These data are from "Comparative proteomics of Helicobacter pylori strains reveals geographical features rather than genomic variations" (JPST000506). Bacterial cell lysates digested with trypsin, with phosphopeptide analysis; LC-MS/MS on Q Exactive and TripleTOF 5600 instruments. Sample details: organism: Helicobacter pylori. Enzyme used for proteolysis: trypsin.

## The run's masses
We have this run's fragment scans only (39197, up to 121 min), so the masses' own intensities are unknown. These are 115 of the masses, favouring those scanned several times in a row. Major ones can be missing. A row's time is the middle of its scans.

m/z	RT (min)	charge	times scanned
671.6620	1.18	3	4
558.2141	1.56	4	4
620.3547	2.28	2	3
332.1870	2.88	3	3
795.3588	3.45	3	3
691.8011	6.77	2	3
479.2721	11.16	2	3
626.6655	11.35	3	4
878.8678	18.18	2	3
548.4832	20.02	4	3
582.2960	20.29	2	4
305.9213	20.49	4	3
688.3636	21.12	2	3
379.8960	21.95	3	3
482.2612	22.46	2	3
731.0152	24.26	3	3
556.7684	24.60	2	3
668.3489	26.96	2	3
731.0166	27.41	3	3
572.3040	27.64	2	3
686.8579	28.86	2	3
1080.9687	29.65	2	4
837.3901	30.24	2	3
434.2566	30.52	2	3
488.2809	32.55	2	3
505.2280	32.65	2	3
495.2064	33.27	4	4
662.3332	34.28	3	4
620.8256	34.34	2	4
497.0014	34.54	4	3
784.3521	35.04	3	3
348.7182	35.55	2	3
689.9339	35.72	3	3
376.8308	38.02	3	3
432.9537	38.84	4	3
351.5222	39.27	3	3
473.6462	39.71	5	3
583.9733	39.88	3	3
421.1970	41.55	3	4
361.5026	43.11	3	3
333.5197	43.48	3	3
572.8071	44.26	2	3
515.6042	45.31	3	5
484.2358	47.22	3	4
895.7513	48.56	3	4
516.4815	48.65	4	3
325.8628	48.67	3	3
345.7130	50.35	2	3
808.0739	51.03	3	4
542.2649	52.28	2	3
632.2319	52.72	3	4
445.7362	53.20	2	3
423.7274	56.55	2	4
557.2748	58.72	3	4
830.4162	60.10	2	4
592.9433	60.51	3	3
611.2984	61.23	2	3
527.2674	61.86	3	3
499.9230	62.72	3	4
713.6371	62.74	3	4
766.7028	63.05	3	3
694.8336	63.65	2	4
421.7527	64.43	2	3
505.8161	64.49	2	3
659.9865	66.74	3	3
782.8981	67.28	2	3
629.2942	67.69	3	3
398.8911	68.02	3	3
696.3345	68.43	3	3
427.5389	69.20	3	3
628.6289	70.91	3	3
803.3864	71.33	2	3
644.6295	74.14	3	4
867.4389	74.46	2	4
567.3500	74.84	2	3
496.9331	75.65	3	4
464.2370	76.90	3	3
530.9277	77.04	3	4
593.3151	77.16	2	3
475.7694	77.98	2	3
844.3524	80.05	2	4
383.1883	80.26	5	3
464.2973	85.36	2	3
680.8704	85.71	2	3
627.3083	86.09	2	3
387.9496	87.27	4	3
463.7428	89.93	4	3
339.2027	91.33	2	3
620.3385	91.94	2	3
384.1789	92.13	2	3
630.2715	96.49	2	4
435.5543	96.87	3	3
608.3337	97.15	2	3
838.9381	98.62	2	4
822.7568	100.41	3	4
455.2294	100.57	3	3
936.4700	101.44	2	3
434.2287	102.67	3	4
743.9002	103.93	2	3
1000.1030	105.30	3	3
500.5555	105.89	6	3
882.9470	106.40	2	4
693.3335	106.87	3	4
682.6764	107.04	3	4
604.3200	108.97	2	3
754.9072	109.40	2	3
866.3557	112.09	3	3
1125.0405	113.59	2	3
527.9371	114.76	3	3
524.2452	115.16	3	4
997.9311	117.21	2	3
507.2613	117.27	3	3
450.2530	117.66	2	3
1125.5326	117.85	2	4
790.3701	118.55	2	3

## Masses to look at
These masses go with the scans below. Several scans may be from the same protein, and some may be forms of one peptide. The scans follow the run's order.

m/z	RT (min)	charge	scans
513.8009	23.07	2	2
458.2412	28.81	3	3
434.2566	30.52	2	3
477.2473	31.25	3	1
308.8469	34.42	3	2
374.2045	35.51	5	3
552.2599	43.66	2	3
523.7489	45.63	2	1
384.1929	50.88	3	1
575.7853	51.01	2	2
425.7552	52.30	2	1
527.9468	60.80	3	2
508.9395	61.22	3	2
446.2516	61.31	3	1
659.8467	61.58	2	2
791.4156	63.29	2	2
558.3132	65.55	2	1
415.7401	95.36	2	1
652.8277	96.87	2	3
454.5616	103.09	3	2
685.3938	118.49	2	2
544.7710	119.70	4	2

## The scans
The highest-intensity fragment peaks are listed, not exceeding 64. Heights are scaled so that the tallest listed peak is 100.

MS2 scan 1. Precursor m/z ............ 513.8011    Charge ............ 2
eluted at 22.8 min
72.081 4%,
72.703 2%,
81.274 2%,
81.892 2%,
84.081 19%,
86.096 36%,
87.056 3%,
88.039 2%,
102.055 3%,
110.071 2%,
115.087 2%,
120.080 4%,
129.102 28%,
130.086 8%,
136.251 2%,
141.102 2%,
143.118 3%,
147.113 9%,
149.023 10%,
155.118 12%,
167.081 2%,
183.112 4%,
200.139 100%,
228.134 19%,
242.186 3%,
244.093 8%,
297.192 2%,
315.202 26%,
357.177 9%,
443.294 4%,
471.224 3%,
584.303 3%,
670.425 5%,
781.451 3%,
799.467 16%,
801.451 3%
Top hit: [+57.0215]-GLENLKPAK
Probability correct: 70%
From: Large ribosomal subunit protein uL15 (rplO, P56040), if the peptide is right
Ions assigned:
imm. K-NH3: 84.081
imm. L/I: 86.096
a1: 87.056
imm. E: 102.055
y1-H2O: 129.102
y1-NH3: 130.086
y1: 147.113
a2: 200.139
b2: 228.134
int. LK: 242.186
int. EN: 244.093
y3-H2O: 297.192
y3: 315.202
b3: 357.177
y4: 443.294
b4: 471.224
b5: 584.303
y6: 670.425
y7-H2O: 781.451
y7: 799.467

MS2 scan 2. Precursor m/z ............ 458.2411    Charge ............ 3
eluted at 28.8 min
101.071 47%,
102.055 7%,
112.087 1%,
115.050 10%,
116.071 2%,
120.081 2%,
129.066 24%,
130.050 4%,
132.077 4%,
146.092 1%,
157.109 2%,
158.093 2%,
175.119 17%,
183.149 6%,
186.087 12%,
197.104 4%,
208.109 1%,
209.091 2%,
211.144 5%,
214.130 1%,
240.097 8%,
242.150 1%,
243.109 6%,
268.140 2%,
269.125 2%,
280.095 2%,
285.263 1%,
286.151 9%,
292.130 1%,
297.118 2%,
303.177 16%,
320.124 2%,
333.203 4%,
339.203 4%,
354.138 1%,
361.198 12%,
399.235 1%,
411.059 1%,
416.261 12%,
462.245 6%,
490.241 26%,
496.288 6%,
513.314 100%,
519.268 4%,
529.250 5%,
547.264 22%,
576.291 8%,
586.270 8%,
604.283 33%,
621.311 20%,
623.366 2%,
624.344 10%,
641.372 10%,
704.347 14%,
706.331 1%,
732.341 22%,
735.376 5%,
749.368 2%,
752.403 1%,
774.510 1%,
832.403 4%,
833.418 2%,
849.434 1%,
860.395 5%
Top hit: RGFEGGQQPLQR
Probability correct: 99%
From: Large ribosomal subunit protein uL15 (rplO, P56040)
Ions assigned:
imm. Q: 101.071
imm. E: 102.055
imm. R-NH3: 112.087
int. GG: 115.050
imm. F: 120.081
y1-H2O: 157.109
y1-NH3: 158.093
y1: 175.119
int. PL-CO: 183.149
int. GQ: 186.087
b2-NH3: 197.104
int. PL: 211.144
b2: 214.130
int. LQ: 242.150
int. GGQ: 243.109
y2-NH3: 286.151
y2: 303.177
a3: 333.203
int. QPL: 339.203
b3: 361.198
y3-NH3: 399.235
y3: 416.261
a4: 462.245
b4: 490.241
y4-NH3: 496.288
y4: 513.314
a5: 519.268
b5-H2O: 529.250
b5: 547.264
a6: 576.291
b6-H2O: 586.270
b6: 604.283
y5-NH3: 624.344
y5: 641.372
a7: 704.347
b7: 732.341
y6-NH3: 752.403
a8: 832.403
b8: 860.395

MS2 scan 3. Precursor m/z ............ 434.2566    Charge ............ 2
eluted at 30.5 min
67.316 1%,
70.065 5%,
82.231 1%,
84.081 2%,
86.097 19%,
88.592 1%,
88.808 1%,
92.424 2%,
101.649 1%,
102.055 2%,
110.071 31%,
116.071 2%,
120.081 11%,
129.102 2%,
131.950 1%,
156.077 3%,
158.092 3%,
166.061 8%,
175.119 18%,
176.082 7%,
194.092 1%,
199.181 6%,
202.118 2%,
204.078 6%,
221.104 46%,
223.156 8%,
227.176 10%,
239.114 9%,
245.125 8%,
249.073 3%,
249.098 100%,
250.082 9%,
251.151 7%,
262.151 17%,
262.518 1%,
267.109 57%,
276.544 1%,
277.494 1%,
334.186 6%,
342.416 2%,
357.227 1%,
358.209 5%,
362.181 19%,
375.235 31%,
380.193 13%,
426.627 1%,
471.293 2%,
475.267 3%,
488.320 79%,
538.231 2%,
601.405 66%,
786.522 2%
Top hit: EHILLSR
Probability correct: 99%
From: Elongation factor Tu (tuf, P56003)
Ions assigned:
imm. L/I: 86.097
a1: 102.055
imm. H: 110.071
y1-NH3: 158.092
y1: 175.119
int. IL-CO: 199.181
int. HI-CO: 223.156
int. IL: 227.176
a2: 239.114
y2-NH3: 245.125
b2-H2O: 249.098
int. HI: 251.151
y2: 262.151
b2: 267.109
y3-H2O: 357.227
y3-NH3: 358.209
b3-H2O: 362.181
y3: 375.235
b3: 380.193
y4-NH3: 471.293
b4-H2O: 475.267
y4: 488.320
y5: 601.405

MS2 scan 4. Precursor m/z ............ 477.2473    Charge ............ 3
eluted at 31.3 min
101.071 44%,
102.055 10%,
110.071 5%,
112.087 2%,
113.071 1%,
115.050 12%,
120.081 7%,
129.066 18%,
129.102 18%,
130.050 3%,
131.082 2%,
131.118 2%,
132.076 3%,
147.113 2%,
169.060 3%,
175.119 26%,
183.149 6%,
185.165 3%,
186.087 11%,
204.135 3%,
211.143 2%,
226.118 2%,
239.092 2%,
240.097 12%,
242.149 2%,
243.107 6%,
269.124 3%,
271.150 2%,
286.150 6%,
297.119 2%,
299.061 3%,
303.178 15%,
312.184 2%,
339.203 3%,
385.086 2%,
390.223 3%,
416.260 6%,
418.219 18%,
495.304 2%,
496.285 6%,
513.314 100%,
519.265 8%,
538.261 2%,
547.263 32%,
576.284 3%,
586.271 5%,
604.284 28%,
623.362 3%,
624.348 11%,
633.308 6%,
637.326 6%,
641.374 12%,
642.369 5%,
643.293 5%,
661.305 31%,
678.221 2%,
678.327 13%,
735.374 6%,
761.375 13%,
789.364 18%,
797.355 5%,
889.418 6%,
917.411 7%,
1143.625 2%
Against scan 2, the neutral mass is about 57.02 Da heavier. Recurring here: that scan's y1, y2, y3, y4 and y5. Shifted by that mass: scan 2's b2 to 271.150, b3 to 418.219, b4 to 547.263, b5 to 604.284, b6 to 661.305.
Top hit: [+57.0215]-RGFEGGQQPLQR
Probability correct: 75%
From: Large ribosomal subunit protein uL15 (rplO, P56040), if the peptide is right
Ions assigned:
imm. Q: 101.071
imm. E: 102.055
imm. R-NH3: 112.087
int. GG: 115.050
imm. F: 120.081
y1: 175.119
int. PL-CO: 183.149
int. GQ: 186.087
int. PL: 211.143
int. QP: 226.118
int. LQ: 242.149
int. GGQ: 243.107
b2: 271.150
y2-NH3: 286.150
y2: 303.178
int. QPL: 339.203
a3: 390.223
y3: 416.260
b3: 418.219
y4-H2O: 495.304
y4-NH3: 496.285
y4: 513.314
a4: 519.265
b4: 547.263
b5-H2O: 586.271
b5: 604.284
y5-NH3: 624.348
a6: 633.308
y5: 641.374
b6-H2O: 643.293
b6: 661.305
b7: 789.364

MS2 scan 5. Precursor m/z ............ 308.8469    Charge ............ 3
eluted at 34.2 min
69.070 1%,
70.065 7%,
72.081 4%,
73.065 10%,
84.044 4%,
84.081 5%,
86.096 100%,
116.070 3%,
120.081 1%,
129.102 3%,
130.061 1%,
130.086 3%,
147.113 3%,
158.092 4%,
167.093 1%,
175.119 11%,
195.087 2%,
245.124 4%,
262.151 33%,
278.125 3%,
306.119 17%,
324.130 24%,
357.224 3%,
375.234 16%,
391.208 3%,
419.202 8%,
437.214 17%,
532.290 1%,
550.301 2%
Top hit: EH[+57.0215]ILLSR
Probability correct: 40%
Alternatives: [+57.0215]-EHILLSR (30%); E[+57.0215]HILLSR (5%)
From: Elongation factor Tu (tuf, P56003), if the peptide is right
Ions assigned under the best match:
imm. E-H2O: 84.044
imm. L/I: 86.096
y1-NH3: 158.092
y1: 175.119
y2-NH3: 245.124
y2: 262.151
b2-H2O: 306.119
b2: 324.130
y3-H2O: 357.224
y3: 375.234
b3-H2O: 419.202
b3: 437.214
b4-H2O: 532.290
b4: 550.301

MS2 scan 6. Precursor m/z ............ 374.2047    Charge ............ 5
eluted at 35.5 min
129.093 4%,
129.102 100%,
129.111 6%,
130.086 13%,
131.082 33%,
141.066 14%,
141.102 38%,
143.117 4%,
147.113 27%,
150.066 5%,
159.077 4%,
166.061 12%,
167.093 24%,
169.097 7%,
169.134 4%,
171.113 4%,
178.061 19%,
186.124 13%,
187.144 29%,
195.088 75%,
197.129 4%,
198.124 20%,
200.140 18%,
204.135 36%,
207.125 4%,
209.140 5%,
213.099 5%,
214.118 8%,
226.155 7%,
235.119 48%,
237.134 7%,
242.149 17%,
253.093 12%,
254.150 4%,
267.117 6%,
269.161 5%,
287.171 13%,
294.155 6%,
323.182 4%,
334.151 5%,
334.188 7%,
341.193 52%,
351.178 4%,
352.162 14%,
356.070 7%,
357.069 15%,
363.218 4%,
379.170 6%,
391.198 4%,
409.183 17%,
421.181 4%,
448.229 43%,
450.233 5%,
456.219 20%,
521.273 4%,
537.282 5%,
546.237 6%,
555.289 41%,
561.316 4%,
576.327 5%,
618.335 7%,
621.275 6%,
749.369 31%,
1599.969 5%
Top hit: [+57.0215]-TKPHVNIGTIGHVDHGK
Probability correct: 85%
From: Elongation factor Tu (tuf, P56003)
Ions assigned:
y1-H2O: 129.102
y1-NH3: 130.086
a1: 131.082
y1: 147.113
b1: 159.077
y2-H2O: 186.124
y2: 204.135
b2-H2O: 269.161
b2: 287.171
int. GHV: 294.155
y3-H2O: 323.182
int. PHV: 334.188
y3: 341.193
int. HVN: 351.178
int. HVD: 352.162
int. GHVD: 409.183
int. PHVN: 448.229
y4: 456.219
y5-H2O: 537.282
y5: 555.289
int. PHVNI: 561.316
int. PHVNIG: 618.335
y7: 749.369

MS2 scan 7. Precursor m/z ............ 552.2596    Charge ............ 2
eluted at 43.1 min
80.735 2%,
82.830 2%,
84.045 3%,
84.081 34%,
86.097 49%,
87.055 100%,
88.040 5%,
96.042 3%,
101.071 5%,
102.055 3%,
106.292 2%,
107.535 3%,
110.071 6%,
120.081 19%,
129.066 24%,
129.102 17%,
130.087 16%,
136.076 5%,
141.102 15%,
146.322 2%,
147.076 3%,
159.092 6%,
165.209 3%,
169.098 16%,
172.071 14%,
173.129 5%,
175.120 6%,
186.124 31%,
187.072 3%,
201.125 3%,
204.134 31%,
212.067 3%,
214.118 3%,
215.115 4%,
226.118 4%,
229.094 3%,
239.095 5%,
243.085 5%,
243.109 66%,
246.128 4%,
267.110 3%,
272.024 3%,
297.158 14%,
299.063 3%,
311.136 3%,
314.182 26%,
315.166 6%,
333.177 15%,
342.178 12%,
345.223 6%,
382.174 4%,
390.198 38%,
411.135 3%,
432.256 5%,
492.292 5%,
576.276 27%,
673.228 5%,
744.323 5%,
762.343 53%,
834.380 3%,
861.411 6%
Top hit: AGNVGEWGE[+57.0215]K
Probability correct: 50%
Alternatives: AGNVGEWGEK[+57.0215] (20%)
From: Elongation factor Tu (tuf, P56003), if the peptide is right
Ions assigned under the best match:
imm. E-H2O: 84.045
imm. K-NH3: 84.081
imm. N: 87.055
a2: 101.071
imm. E: 102.055
b2: 129.066
y1-H2O: 129.102
y1-NH3: 130.087
imm. W: 159.092
a3: 215.115
b3: 243.109
a4: 314.182
y2-H2O: 315.166
y2: 333.177
b4: 342.178
b5-NH3: 382.174
y3: 390.198
y4: 576.276
y6: 762.343
y7: 861.411

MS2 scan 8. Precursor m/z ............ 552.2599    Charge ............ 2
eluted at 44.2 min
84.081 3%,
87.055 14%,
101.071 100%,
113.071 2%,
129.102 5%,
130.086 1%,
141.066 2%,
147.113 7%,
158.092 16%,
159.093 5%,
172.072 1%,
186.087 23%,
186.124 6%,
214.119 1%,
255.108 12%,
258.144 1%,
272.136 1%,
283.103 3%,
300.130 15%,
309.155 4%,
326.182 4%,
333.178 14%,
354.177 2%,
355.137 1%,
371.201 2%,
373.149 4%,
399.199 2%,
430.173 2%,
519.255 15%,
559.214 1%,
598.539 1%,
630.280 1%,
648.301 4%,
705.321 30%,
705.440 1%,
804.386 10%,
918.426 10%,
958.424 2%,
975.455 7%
Top hit: [+57.0215]-AGNVGEWGEK
Probability correct: 85%
From: Elongation factor Tu (tuf, P56003)
Ions assigned:
imm. K-NH3: 84.081
imm. N: 87.055
a1: 101.071
y1-H2O: 129.102
y1-NH3: 130.086
y1: 147.113
a2: 158.092
imm. W: 159.093
int. GN: 172.072
b2: 186.087
int. NV-CO: 186.124
int. NV: 214.119
y2-H2O: 258.144
a3: 272.136
b3-NH3: 283.103
b3: 300.130
y3: 333.178
a4: 371.201
int. GEW: 373.149
b4: 399.199
int. GEWG: 430.173
y4: 519.255
y5: 648.301
y6: 705.321
y7: 804.386
y8: 918.426
y9-NH3: 958.424
y9: 975.455

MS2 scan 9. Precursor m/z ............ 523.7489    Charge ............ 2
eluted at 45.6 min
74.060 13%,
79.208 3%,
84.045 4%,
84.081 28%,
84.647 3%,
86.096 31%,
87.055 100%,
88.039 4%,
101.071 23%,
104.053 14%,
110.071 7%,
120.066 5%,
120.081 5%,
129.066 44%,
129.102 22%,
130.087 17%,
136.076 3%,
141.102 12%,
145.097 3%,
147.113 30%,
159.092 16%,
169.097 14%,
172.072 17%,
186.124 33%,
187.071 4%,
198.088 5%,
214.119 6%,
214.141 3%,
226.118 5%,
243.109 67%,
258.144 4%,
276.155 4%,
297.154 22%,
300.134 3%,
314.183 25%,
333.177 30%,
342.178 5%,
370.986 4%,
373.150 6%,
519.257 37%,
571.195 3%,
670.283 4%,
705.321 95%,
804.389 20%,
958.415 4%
Against scan 8, the neutral mass is about 57.02 Da lighter. Recurring here: scan 8's y1, y3, y4, y6 and y7. Moved by the same mass: that scan's b2 to 129.066, b3 to 243.109, b4 to 342.178.
Top hit: AGNVGEWGEK
Probability correct: 99%
From: Elongation factor Tu (tuf, P56003)
Ions assigned:
imm. E-H2O: 84.045
imm. K-NH3: 84.081
imm. N: 87.055
a2: 101.071
b2: 129.066
y1-H2O: 129.102
y1-NH3: 130.087
y1: 147.113
imm. W: 159.092
int. GN: 172.072
int. NV-CO: 186.124
int. GE: 187.071
int. NV: 214.119
b3: 243.109
y2-H2O: 258.144
y2: 276.155
a4: 314.183
y3: 333.177
b4: 342.178
int. GEW: 373.150
y4: 519.257
y6: 705.321
y7: 804.389

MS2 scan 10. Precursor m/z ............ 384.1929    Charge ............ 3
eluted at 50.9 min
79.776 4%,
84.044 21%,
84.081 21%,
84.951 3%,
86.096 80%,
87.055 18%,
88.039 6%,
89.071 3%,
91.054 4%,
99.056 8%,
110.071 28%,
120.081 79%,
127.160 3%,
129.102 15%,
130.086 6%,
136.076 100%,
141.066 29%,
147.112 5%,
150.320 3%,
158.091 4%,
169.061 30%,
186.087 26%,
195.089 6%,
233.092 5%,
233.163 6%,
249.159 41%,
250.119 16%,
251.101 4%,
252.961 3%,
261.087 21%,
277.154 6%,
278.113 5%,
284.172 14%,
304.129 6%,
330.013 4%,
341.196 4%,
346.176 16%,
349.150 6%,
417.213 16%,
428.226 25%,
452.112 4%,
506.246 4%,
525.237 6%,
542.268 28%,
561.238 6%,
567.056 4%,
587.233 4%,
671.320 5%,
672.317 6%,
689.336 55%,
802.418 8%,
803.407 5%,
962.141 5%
Top hit: ANYIFNSGHK
Probability correct: 99%
From: Outer membrane efflux protein (HPATCC43504_00800, A0AAD1DAM2)
Ions assigned:
imm. K-NH3: 84.081
imm. L/I: 86.096
imm. N: 87.055
imm. H: 110.071
imm. F: 120.081
y1-H2O: 129.102
y1-NH3: 130.086
imm. Y: 136.076
y1: 147.112
a2: 158.091
b2-NH3: 169.061
b2: 186.087
int. GH: 195.089
int. YI-CO: 249.159
int. NY-CO: 250.119
int. YI: 277.154
int. NY: 278.113
y2: 284.172
y3: 341.196
b3: 349.150
y4: 428.226
y5-NH3: 525.237
y5: 542.268
y6-H2O: 671.320
y6-NH3: 672.317
y6: 689.336
y7: 802.418

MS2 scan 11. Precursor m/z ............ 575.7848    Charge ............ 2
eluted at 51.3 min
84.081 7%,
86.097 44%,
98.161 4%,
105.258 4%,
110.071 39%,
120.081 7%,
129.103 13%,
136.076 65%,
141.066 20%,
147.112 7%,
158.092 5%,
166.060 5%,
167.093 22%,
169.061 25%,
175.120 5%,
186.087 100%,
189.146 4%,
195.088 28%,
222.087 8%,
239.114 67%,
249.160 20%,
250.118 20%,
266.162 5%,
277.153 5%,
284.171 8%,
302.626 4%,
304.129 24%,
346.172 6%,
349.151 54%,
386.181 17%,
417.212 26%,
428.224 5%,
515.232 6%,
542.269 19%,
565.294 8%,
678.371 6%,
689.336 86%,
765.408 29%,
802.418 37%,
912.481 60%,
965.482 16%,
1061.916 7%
The same neutral mass as scan 10, at another charge and at about the same time. Recurring here: that scan's b2, b3, y1, y2, y4, y5, y6 and y7.
Top hit: ANYIFNSGHK
Probability correct: 99%
From: Outer membrane efflux protein (HPATCC43504_00800, A0AAD1DAM2)
Ions assigned:
imm. K-NH3: 84.081
imm. L/I: 86.097
imm. H: 110.071
imm. F: 120.081
y1-H2O: 129.103
imm. Y: 136.076
y1: 147.112
a2: 158.092
int. GH-CO: 167.093
b2-NH3: 169.061
b2: 186.087
int. GH: 195.088
int. YI-CO: 249.160
y2-H2O: 266.162
int. YI: 277.153
y2: 284.171
b3: 349.151
y4: 428.224
y5: 542.269
y6: 689.336
y7: 802.418
y8: 965.482
Likely co-fragmented peptide: THFSLSTTTR [z=2] - y1 175.120, b2 239.114, b3 386.181, y5 565.294, y7 765.408, y8 912.481

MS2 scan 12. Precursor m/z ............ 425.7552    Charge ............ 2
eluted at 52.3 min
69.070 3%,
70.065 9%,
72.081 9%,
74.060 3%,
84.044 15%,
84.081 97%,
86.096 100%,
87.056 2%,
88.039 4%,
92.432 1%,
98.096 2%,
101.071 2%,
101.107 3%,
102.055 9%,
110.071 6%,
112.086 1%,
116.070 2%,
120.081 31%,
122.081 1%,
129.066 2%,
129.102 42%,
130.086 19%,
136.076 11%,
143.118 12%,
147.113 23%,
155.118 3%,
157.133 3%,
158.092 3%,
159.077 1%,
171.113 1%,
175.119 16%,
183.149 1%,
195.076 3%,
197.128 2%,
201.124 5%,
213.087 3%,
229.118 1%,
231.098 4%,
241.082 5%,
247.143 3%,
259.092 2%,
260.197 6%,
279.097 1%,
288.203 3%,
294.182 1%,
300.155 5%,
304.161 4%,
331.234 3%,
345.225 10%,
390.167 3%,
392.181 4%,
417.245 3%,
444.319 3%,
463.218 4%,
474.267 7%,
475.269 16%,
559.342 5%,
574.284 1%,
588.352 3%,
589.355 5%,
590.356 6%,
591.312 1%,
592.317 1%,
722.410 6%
Top hit: KYDLAIK
Probability correct: 98%
From: tRNA threonylcarbamoyladenosine biosynthesis protein TsaE (BB413_07535, A0A2A6XF61)
Ions assigned:
imm. K-NH3: 84.081
imm. L/I: 86.096
imm. D: 88.039
a1: 101.107
y1-H2O: 129.102
y1-NH3: 130.086
imm. Y: 136.076
y1: 147.113
y2: 260.197
int. DLA: 300.155
y3: 331.234
b3-NH3: 390.167
int. YDL: 392.181
precursor-NH3++: 417.245
y4: 444.319
int. YDLA: 463.218
y5: 559.342
b5-NH3: 574.284
b5: 591.312
y6: 722.410

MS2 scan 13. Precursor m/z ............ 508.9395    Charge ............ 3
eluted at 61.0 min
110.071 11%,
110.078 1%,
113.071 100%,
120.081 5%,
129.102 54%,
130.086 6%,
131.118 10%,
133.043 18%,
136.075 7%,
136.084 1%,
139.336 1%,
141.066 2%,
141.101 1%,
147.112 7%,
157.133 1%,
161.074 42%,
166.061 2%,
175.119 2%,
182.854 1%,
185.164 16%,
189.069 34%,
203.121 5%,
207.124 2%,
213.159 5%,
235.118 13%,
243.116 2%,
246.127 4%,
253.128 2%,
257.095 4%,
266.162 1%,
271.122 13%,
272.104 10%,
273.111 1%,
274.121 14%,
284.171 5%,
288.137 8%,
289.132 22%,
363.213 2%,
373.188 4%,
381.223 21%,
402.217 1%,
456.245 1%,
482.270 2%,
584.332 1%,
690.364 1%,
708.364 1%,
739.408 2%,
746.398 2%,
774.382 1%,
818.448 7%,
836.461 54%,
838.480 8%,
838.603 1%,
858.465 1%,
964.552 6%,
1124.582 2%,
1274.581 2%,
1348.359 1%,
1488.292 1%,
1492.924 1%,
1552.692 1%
Top hit: GMVLC[+57.0215]KPGSITPHK
Probability correct: 99%
From: Elongation factor Tu (tuf, P56003)
Ions assigned:
imm. H: 110.071
y1-H2O: 129.102
y1-NH3: 130.086
imm. C(cam): 133.043
y1: 147.112
a2: 161.074
b2: 189.069
y2-H2O: 266.162
y2: 284.171
b3: 288.137
y3-H2O: 363.213
int. VLC[+57.0215]: 373.188
y3: 381.223
int. LC[+57.0215]K: 402.217
int. PGSIT: 456.245
y4: 482.270
y7: 739.408
y8-H2O: 818.448
y8: 836.461
y9: 964.552
y10: 1124.582

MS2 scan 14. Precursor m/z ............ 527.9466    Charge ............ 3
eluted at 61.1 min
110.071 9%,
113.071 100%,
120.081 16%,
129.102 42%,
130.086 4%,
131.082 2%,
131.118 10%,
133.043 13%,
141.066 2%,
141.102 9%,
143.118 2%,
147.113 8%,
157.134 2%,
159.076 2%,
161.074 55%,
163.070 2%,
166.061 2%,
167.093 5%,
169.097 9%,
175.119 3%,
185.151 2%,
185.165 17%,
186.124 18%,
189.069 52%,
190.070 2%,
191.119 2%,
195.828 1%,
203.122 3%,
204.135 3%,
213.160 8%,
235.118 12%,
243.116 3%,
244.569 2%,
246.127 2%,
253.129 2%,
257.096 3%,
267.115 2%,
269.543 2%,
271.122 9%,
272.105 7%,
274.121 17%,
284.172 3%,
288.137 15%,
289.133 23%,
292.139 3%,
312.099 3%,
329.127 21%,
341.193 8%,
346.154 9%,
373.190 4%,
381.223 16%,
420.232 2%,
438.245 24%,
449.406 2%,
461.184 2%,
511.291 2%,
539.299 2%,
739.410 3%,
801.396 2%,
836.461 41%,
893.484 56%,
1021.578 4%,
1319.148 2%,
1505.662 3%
Top hit: unknown

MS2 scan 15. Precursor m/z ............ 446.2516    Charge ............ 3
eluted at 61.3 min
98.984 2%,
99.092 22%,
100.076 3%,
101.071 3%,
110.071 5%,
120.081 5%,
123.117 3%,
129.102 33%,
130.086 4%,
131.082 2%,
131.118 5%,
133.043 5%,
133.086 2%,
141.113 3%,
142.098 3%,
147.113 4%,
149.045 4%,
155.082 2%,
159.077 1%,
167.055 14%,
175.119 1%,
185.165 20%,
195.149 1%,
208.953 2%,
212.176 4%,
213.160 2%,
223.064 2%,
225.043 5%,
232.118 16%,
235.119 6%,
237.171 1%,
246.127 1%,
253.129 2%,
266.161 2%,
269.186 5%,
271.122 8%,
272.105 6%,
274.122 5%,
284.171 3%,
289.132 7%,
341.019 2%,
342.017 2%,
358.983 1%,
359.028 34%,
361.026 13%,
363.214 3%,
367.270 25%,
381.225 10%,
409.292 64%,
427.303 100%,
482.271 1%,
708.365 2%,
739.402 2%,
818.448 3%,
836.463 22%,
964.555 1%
Compared with scan 13, this peptide measures about 188.06 Da lighter. The peaks in common include that scan's y1, y2, y3, y4, y8 and y9.
Top hit: VLC[+57.0215]KPGSITPHK
Probability correct: 99%
From: Elongation factor Tu (tuf, P56003)
Ions assigned:
imm. H: 110.071
y1-H2O: 129.102
y1-NH3: 130.086
imm. C(cam): 133.043
y1: 147.113
a2: 185.165
b2-H2O: 195.149
b2: 213.160
y2-H2O: 266.161
y2: 284.171
y3-H2O: 363.214
y3: 381.225
y4: 482.271
y8-H2O: 818.448
y8: 836.463
y9: 964.555

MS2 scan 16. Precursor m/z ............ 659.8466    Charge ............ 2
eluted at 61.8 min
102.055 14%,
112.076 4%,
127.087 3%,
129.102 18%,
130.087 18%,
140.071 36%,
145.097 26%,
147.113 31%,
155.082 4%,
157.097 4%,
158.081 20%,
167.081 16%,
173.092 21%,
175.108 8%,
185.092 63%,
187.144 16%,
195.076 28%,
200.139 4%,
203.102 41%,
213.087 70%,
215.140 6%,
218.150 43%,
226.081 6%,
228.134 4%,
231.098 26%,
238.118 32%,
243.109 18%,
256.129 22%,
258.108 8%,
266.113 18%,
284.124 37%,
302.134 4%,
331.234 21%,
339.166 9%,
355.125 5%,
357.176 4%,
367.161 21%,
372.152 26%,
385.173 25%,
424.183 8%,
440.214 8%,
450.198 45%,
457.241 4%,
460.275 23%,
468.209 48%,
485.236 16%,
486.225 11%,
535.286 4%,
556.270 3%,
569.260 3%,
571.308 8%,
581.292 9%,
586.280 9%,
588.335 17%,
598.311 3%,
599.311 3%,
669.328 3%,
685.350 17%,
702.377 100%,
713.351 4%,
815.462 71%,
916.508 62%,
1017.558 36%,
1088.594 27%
Top hit: ETATTINQEIAK
Probability correct: 99%
From: Outer membrane efflux protein (HPATCC43504_00800, A0AAD1DAM2)
Ions assigned:
a1: 102.055
y1-H2O: 129.102
y1-NH3: 130.087
int. TA-CO: 145.097
y1: 147.113
int. TA-H2O: 155.082
int. TA: 173.092
int. TI-CO: 187.144
y2-H2O: 200.139
a2: 203.102
b2-H2O: 213.087
int. TI: 215.140
y2: 218.150
int. IN: 228.134
b2: 231.098
int. NQ: 243.109
int. QE: 258.108
b3-H2O: 284.124
b3: 302.134
y3: 331.234
int. NQE: 372.152
b4-H2O: 385.173
int. TINQ: 457.241
y4: 460.275
int. INQE: 485.236
y5-NH3: 571.308
y5: 588.335
y6-NH3: 685.350
y6: 702.377
b7-H2O: 713.351
y7: 815.462
y8: 916.508
y9: 1017.558
y10: 1088.594

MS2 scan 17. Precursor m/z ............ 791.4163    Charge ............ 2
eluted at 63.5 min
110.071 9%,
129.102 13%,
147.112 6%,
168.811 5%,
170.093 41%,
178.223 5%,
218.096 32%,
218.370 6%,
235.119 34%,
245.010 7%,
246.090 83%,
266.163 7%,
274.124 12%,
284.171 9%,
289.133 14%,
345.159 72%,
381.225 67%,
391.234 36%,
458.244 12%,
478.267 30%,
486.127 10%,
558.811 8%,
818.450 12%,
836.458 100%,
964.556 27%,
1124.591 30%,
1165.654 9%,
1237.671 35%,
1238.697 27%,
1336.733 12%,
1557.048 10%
Against scan 13, this peptide measures about 57.02 Da heavier. Shared peaks include that scan's y1, y2, y3, y8, y9 and y10. Moved by the same mass: scan 13's b2 to 246.090, b3 to 345.159.
Top hit: [+57.0215]-GMVLC[+57.0215]KPGSITPHK
Probability correct: 70%
Alternatives: GM[+57.0215]VLC[+57.0215]KPGSITPHK (5%)
From: Elongation factor Tu (tuf, P56003), if the peptide is right
Ions assigned under the best match:
imm. H: 110.071
y1-H2O: 129.102
y1: 147.112
a2: 218.096
int. PH: 235.119
b2: 246.090
y2-H2O: 266.163
int. LC[+57.0215]: 274.124
y2: 284.171
int. C[+57.0215]K: 289.133
b3: 345.159
y3: 381.225
b4: 458.244
y8-H2O: 818.450
y8: 836.458
y9: 964.556
y10: 1124.591
y11: 1237.671
y12: 1336.733

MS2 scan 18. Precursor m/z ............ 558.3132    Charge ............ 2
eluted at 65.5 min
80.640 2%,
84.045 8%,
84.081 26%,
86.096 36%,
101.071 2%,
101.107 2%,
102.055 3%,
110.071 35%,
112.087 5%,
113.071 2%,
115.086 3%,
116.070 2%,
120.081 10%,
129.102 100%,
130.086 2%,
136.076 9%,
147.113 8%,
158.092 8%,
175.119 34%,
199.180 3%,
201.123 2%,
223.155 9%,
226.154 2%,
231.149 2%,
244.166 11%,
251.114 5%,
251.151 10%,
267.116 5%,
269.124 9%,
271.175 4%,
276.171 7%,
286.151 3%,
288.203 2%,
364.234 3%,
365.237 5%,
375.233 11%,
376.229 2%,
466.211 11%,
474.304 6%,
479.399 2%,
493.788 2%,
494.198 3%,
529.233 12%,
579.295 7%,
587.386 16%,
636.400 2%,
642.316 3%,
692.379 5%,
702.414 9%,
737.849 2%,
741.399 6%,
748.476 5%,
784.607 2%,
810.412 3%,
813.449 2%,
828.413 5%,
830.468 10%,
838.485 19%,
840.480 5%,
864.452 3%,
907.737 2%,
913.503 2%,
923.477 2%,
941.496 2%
Top hit: ERQDLVSLR
Probability correct: 99%
From: Outer membrane efflux protein (HPATCC43504_00800, A0AAD1DAM2)
Ions assigned:
imm. E-H2O: 84.045
imm. L/I: 86.096
imm. Q: 101.071
a1: 102.055
imm. R-NH3: 112.087
y1-NH3: 158.092
y1: 175.119
b2-NH3: 269.124
y2-NH3: 271.175
b2: 286.151
y2: 288.203
y3: 375.233
y4: 474.304
y8++: 493.788
b4: 529.233
y5: 587.386
b5: 642.316
y6: 702.414
b6: 741.399
b7-H2O: 810.412
y7-NH3: 813.449
b7: 828.413
y7: 830.468
a8: 913.503
b8-H2O: 923.477
b8: 941.496

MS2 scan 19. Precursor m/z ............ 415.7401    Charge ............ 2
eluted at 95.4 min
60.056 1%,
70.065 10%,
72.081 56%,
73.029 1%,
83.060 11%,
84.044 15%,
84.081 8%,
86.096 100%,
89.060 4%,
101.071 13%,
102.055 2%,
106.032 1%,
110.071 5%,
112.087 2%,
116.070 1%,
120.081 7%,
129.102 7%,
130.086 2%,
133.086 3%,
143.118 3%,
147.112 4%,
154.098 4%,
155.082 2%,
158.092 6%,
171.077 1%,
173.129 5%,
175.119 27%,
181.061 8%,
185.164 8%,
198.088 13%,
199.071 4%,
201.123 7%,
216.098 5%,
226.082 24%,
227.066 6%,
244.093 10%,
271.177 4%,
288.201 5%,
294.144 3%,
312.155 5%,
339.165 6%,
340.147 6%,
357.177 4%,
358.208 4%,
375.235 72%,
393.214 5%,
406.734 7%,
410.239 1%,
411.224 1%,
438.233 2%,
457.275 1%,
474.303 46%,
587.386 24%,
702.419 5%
Compared with scan 18, the neutral mass is about 285.15 Da lighter. Recurring here: scan 18's y1, y2, y3, y4, y5 and y6. Moved by the same mass: that scan's b4 to 244.093 (b2 here), b5 to 357.177 (b3 here).
Top hit: QDLVSLR
Probability correct: 99%
From: Outer membrane efflux protein (HPATCC43504_00800, A0AAD1DAM2)
Ions assigned:
imm. V: 72.081
imm. Q-NH3: 84.044
imm. L/I: 86.096
a1: 101.071
imm. R-NH3: 112.087
y1-NH3: 158.092
int. SL-CO: 173.129
y1: 175.119
int. SL: 201.123
a2: 216.098
b2-H2O: 226.082
b2-NH3: 227.066
b2: 244.093
y2-NH3: 271.177
y2: 288.201
b3-H2O: 339.165
b3-NH3: 340.147
b3: 357.177
y3-NH3: 358.208
y3: 375.235
precursor-H2O++: 406.734
b4-H2O: 438.233
y4-NH3: 457.275
y4: 474.303
y5: 587.386
y6: 702.419

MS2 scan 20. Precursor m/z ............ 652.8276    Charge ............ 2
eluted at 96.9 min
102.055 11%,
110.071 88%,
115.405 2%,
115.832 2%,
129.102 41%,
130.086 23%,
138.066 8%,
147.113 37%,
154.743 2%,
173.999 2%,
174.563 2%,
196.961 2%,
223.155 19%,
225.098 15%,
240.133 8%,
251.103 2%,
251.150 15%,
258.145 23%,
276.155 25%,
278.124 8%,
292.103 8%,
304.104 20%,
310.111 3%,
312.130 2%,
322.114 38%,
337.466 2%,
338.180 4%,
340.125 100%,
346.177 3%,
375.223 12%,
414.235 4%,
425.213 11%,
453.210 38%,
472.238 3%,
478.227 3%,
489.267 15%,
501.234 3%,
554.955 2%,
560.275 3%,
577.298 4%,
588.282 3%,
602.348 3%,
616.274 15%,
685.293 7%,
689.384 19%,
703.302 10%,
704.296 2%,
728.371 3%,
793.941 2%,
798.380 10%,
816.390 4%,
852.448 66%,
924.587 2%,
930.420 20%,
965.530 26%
Top hit: DSHIYSINVEK
Probability correct: 99%
From: Large ribosomal subunit protein uL15 (rplO, P56040)
Ions assigned:
imm. E: 102.055
imm. H: 110.071
y1-H2O: 129.102
y1-NH3: 130.086
y1: 147.113
int. HI-CO: 223.155
int. SH: 225.098
int. YS: 251.103
int. HI: 251.150
y2-H2O: 258.145
y2: 276.155
a3: 312.130
b3-H2O: 322.114
int. SHI: 338.180
b3: 340.125
y3: 375.223
int. SINV: 414.235
a4: 425.213
b4: 453.210
y4-NH3: 472.238
int. YSIN: 478.227
y4: 489.267
y5: 602.348
b5: 616.274
b6-H2O: 685.293
y6: 689.384
b6: 703.302
b7-H2O: 798.380
b7: 816.390
y7: 852.448
y8: 965.530

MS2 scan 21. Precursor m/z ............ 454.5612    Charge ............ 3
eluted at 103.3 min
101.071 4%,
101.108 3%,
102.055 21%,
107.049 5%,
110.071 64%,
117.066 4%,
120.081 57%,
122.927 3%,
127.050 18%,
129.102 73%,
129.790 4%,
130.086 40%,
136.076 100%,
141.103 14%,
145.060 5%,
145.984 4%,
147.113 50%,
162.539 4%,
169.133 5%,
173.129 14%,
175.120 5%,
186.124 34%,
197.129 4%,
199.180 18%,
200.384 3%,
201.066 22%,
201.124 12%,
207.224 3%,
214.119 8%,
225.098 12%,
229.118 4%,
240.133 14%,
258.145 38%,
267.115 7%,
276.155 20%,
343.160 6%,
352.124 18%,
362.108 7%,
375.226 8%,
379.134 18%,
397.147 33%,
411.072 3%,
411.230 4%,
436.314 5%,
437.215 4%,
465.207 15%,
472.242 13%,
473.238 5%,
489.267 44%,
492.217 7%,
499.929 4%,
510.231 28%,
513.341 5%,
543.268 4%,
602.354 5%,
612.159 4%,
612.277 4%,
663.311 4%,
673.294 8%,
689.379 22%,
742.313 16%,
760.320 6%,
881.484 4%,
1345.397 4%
Top hit: DSH[+57.0215]IYSINVEK
Probability correct: 40%
Alternatives: [+57.0215]-DSHIYSINVEK (25%); D[+57.0215]SHIYSINVEK (5%)
From: Large ribosomal subunit protein uL15 (rplO, P56040), if the peptide is right
Ions assigned under the best match:
imm. K: 101.108
imm. E: 102.055
imm. H: 110.071
y1-H2O: 129.102
y1-NH3: 130.086
imm. Y: 136.076
y1: 147.113
int. SI-CO: 173.129
int. NV-CO: 186.124
int. SI: 201.124
int. NV: 214.119
int. VE: 229.118
y2-H2O: 258.145
y2: 276.155
int. NVE: 343.160
y3: 375.226
b3-H2O: 379.134
b3: 397.147
y4-NH3: 472.242
y4: 489.267
b4-H2O: 492.217
b4: 510.231
y5: 602.354
b5: 673.294
y6: 689.379
b6-H2O: 742.313
b6: 760.320

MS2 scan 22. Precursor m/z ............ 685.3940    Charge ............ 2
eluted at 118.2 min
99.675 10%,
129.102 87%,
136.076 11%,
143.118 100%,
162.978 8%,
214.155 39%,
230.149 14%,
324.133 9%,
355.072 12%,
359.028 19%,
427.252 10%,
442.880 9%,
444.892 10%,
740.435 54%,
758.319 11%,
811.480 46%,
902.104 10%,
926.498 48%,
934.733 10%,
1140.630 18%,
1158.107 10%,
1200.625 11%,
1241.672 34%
Top hit: KTTIDAPNLQLR
Probability correct: 90%
From: Outer membrane efflux protein (HPATCC43504_00800, A0AAD1DAM2)
Ions assigned:
b2: 230.149
b4-NH3: 427.252
y6: 740.435
y7: 811.480
y8: 926.498
y10: 1140.630
y11: 1241.672

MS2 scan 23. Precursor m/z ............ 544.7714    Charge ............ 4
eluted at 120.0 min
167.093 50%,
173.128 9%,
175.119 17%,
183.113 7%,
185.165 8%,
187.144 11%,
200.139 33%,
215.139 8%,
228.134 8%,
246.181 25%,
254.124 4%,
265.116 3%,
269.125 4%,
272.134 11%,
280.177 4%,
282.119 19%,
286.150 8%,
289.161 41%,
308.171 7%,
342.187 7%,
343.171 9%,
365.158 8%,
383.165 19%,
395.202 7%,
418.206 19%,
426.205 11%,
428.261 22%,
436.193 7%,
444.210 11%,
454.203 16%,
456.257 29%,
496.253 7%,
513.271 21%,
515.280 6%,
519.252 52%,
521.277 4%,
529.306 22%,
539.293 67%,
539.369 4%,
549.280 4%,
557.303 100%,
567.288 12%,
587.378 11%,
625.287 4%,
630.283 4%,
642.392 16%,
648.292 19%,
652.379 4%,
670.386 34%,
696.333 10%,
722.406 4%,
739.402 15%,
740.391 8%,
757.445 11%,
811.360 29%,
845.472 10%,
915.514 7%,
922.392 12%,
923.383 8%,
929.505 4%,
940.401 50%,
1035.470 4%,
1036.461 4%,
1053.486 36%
Top hit: none found

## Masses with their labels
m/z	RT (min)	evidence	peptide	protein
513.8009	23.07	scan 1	[+57.0215]-GLENLKPAK (uncertain)	rplO, if the peptide is right
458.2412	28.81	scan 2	RGFEGGQQPLQR	rplO
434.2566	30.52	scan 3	EHILLSR	tuf
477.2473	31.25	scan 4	[+57.0215]-RGFEGGQQPLQR (uncertain)	rplO, if the peptide is right
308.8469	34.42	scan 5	EH[+57.0215]ILLSR (only a guess)	tuf, if the peptide is right
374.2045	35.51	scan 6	[+57.0215]-TKPHVNIGTIGHVDHGK	tuf
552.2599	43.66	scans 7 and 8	[+57.0215]-AGNVGEWGEK	tuf
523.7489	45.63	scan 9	AGNVGEWGEK	tuf
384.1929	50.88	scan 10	ANYIFNSGHK	Outer membrane efflux protein (A0AAD1DAM2)
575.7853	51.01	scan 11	ANYIFNSGHK	Outer membrane efflux protein (A0AAD1DAM2)
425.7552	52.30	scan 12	KYDLAIK	tRNA threonylcarbamoyladenosine biosynthesis protein TsaE (A0A2A6XF61)
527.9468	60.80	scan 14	unknown	-
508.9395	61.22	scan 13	GMVLC[+57.0215]KPGSITPHK	tuf
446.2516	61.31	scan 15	VLC[+57.0215]KPGSITPHK	tuf
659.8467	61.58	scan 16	ETATTINQEIAK	Outer membrane efflux protein (A0AAD1DAM2)
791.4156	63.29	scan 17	[+57.0215]-GMVLC[+57.0215]KPGSITPHK (uncertain)	tuf, if the peptide is right
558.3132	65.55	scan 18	ERQDLVSLR	Outer membrane efflux protein (A0AAD1DAM2)
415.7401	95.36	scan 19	QDLVSLR	Outer membrane efflux protein (A0AAD1DAM2)
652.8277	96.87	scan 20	DSHIYSINVEK	rplO
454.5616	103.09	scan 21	DSH[+57.0215]IYSINVEK (only a guess)	rplO, if the peptide is right
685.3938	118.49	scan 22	KTTIDAPNLQLR	Outer membrane efflux protein (A0AAD1DAM2)
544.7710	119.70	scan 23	unknown	-

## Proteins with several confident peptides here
- Scans 2 and 20: 2 peptides of Large ribosomal subunit protein uL15 (rplO, P56040). These scans cover residues 48-59 and 70-80 of its 133 residues. Scans 1, 4 and 21 may belong here too.
- Scans 3, 6, 8, 9, 13 and 15: 5 peptides of Elongation factor Tu (tuf, P56003). These scans cover residues 9-25, 118-124, 184-193 and 295-308 of its 399 residues. Scans 5, 7 and 17 may belong here too.
- Scans 10, 11, 16, 18, 19 and 22: 5 peptides of Outer membrane efflux protein (HPATCC43504_00800, A0AAD1DAM2). These scans cover residues 64-75, 278-298 and 462-471 of its 477 residues.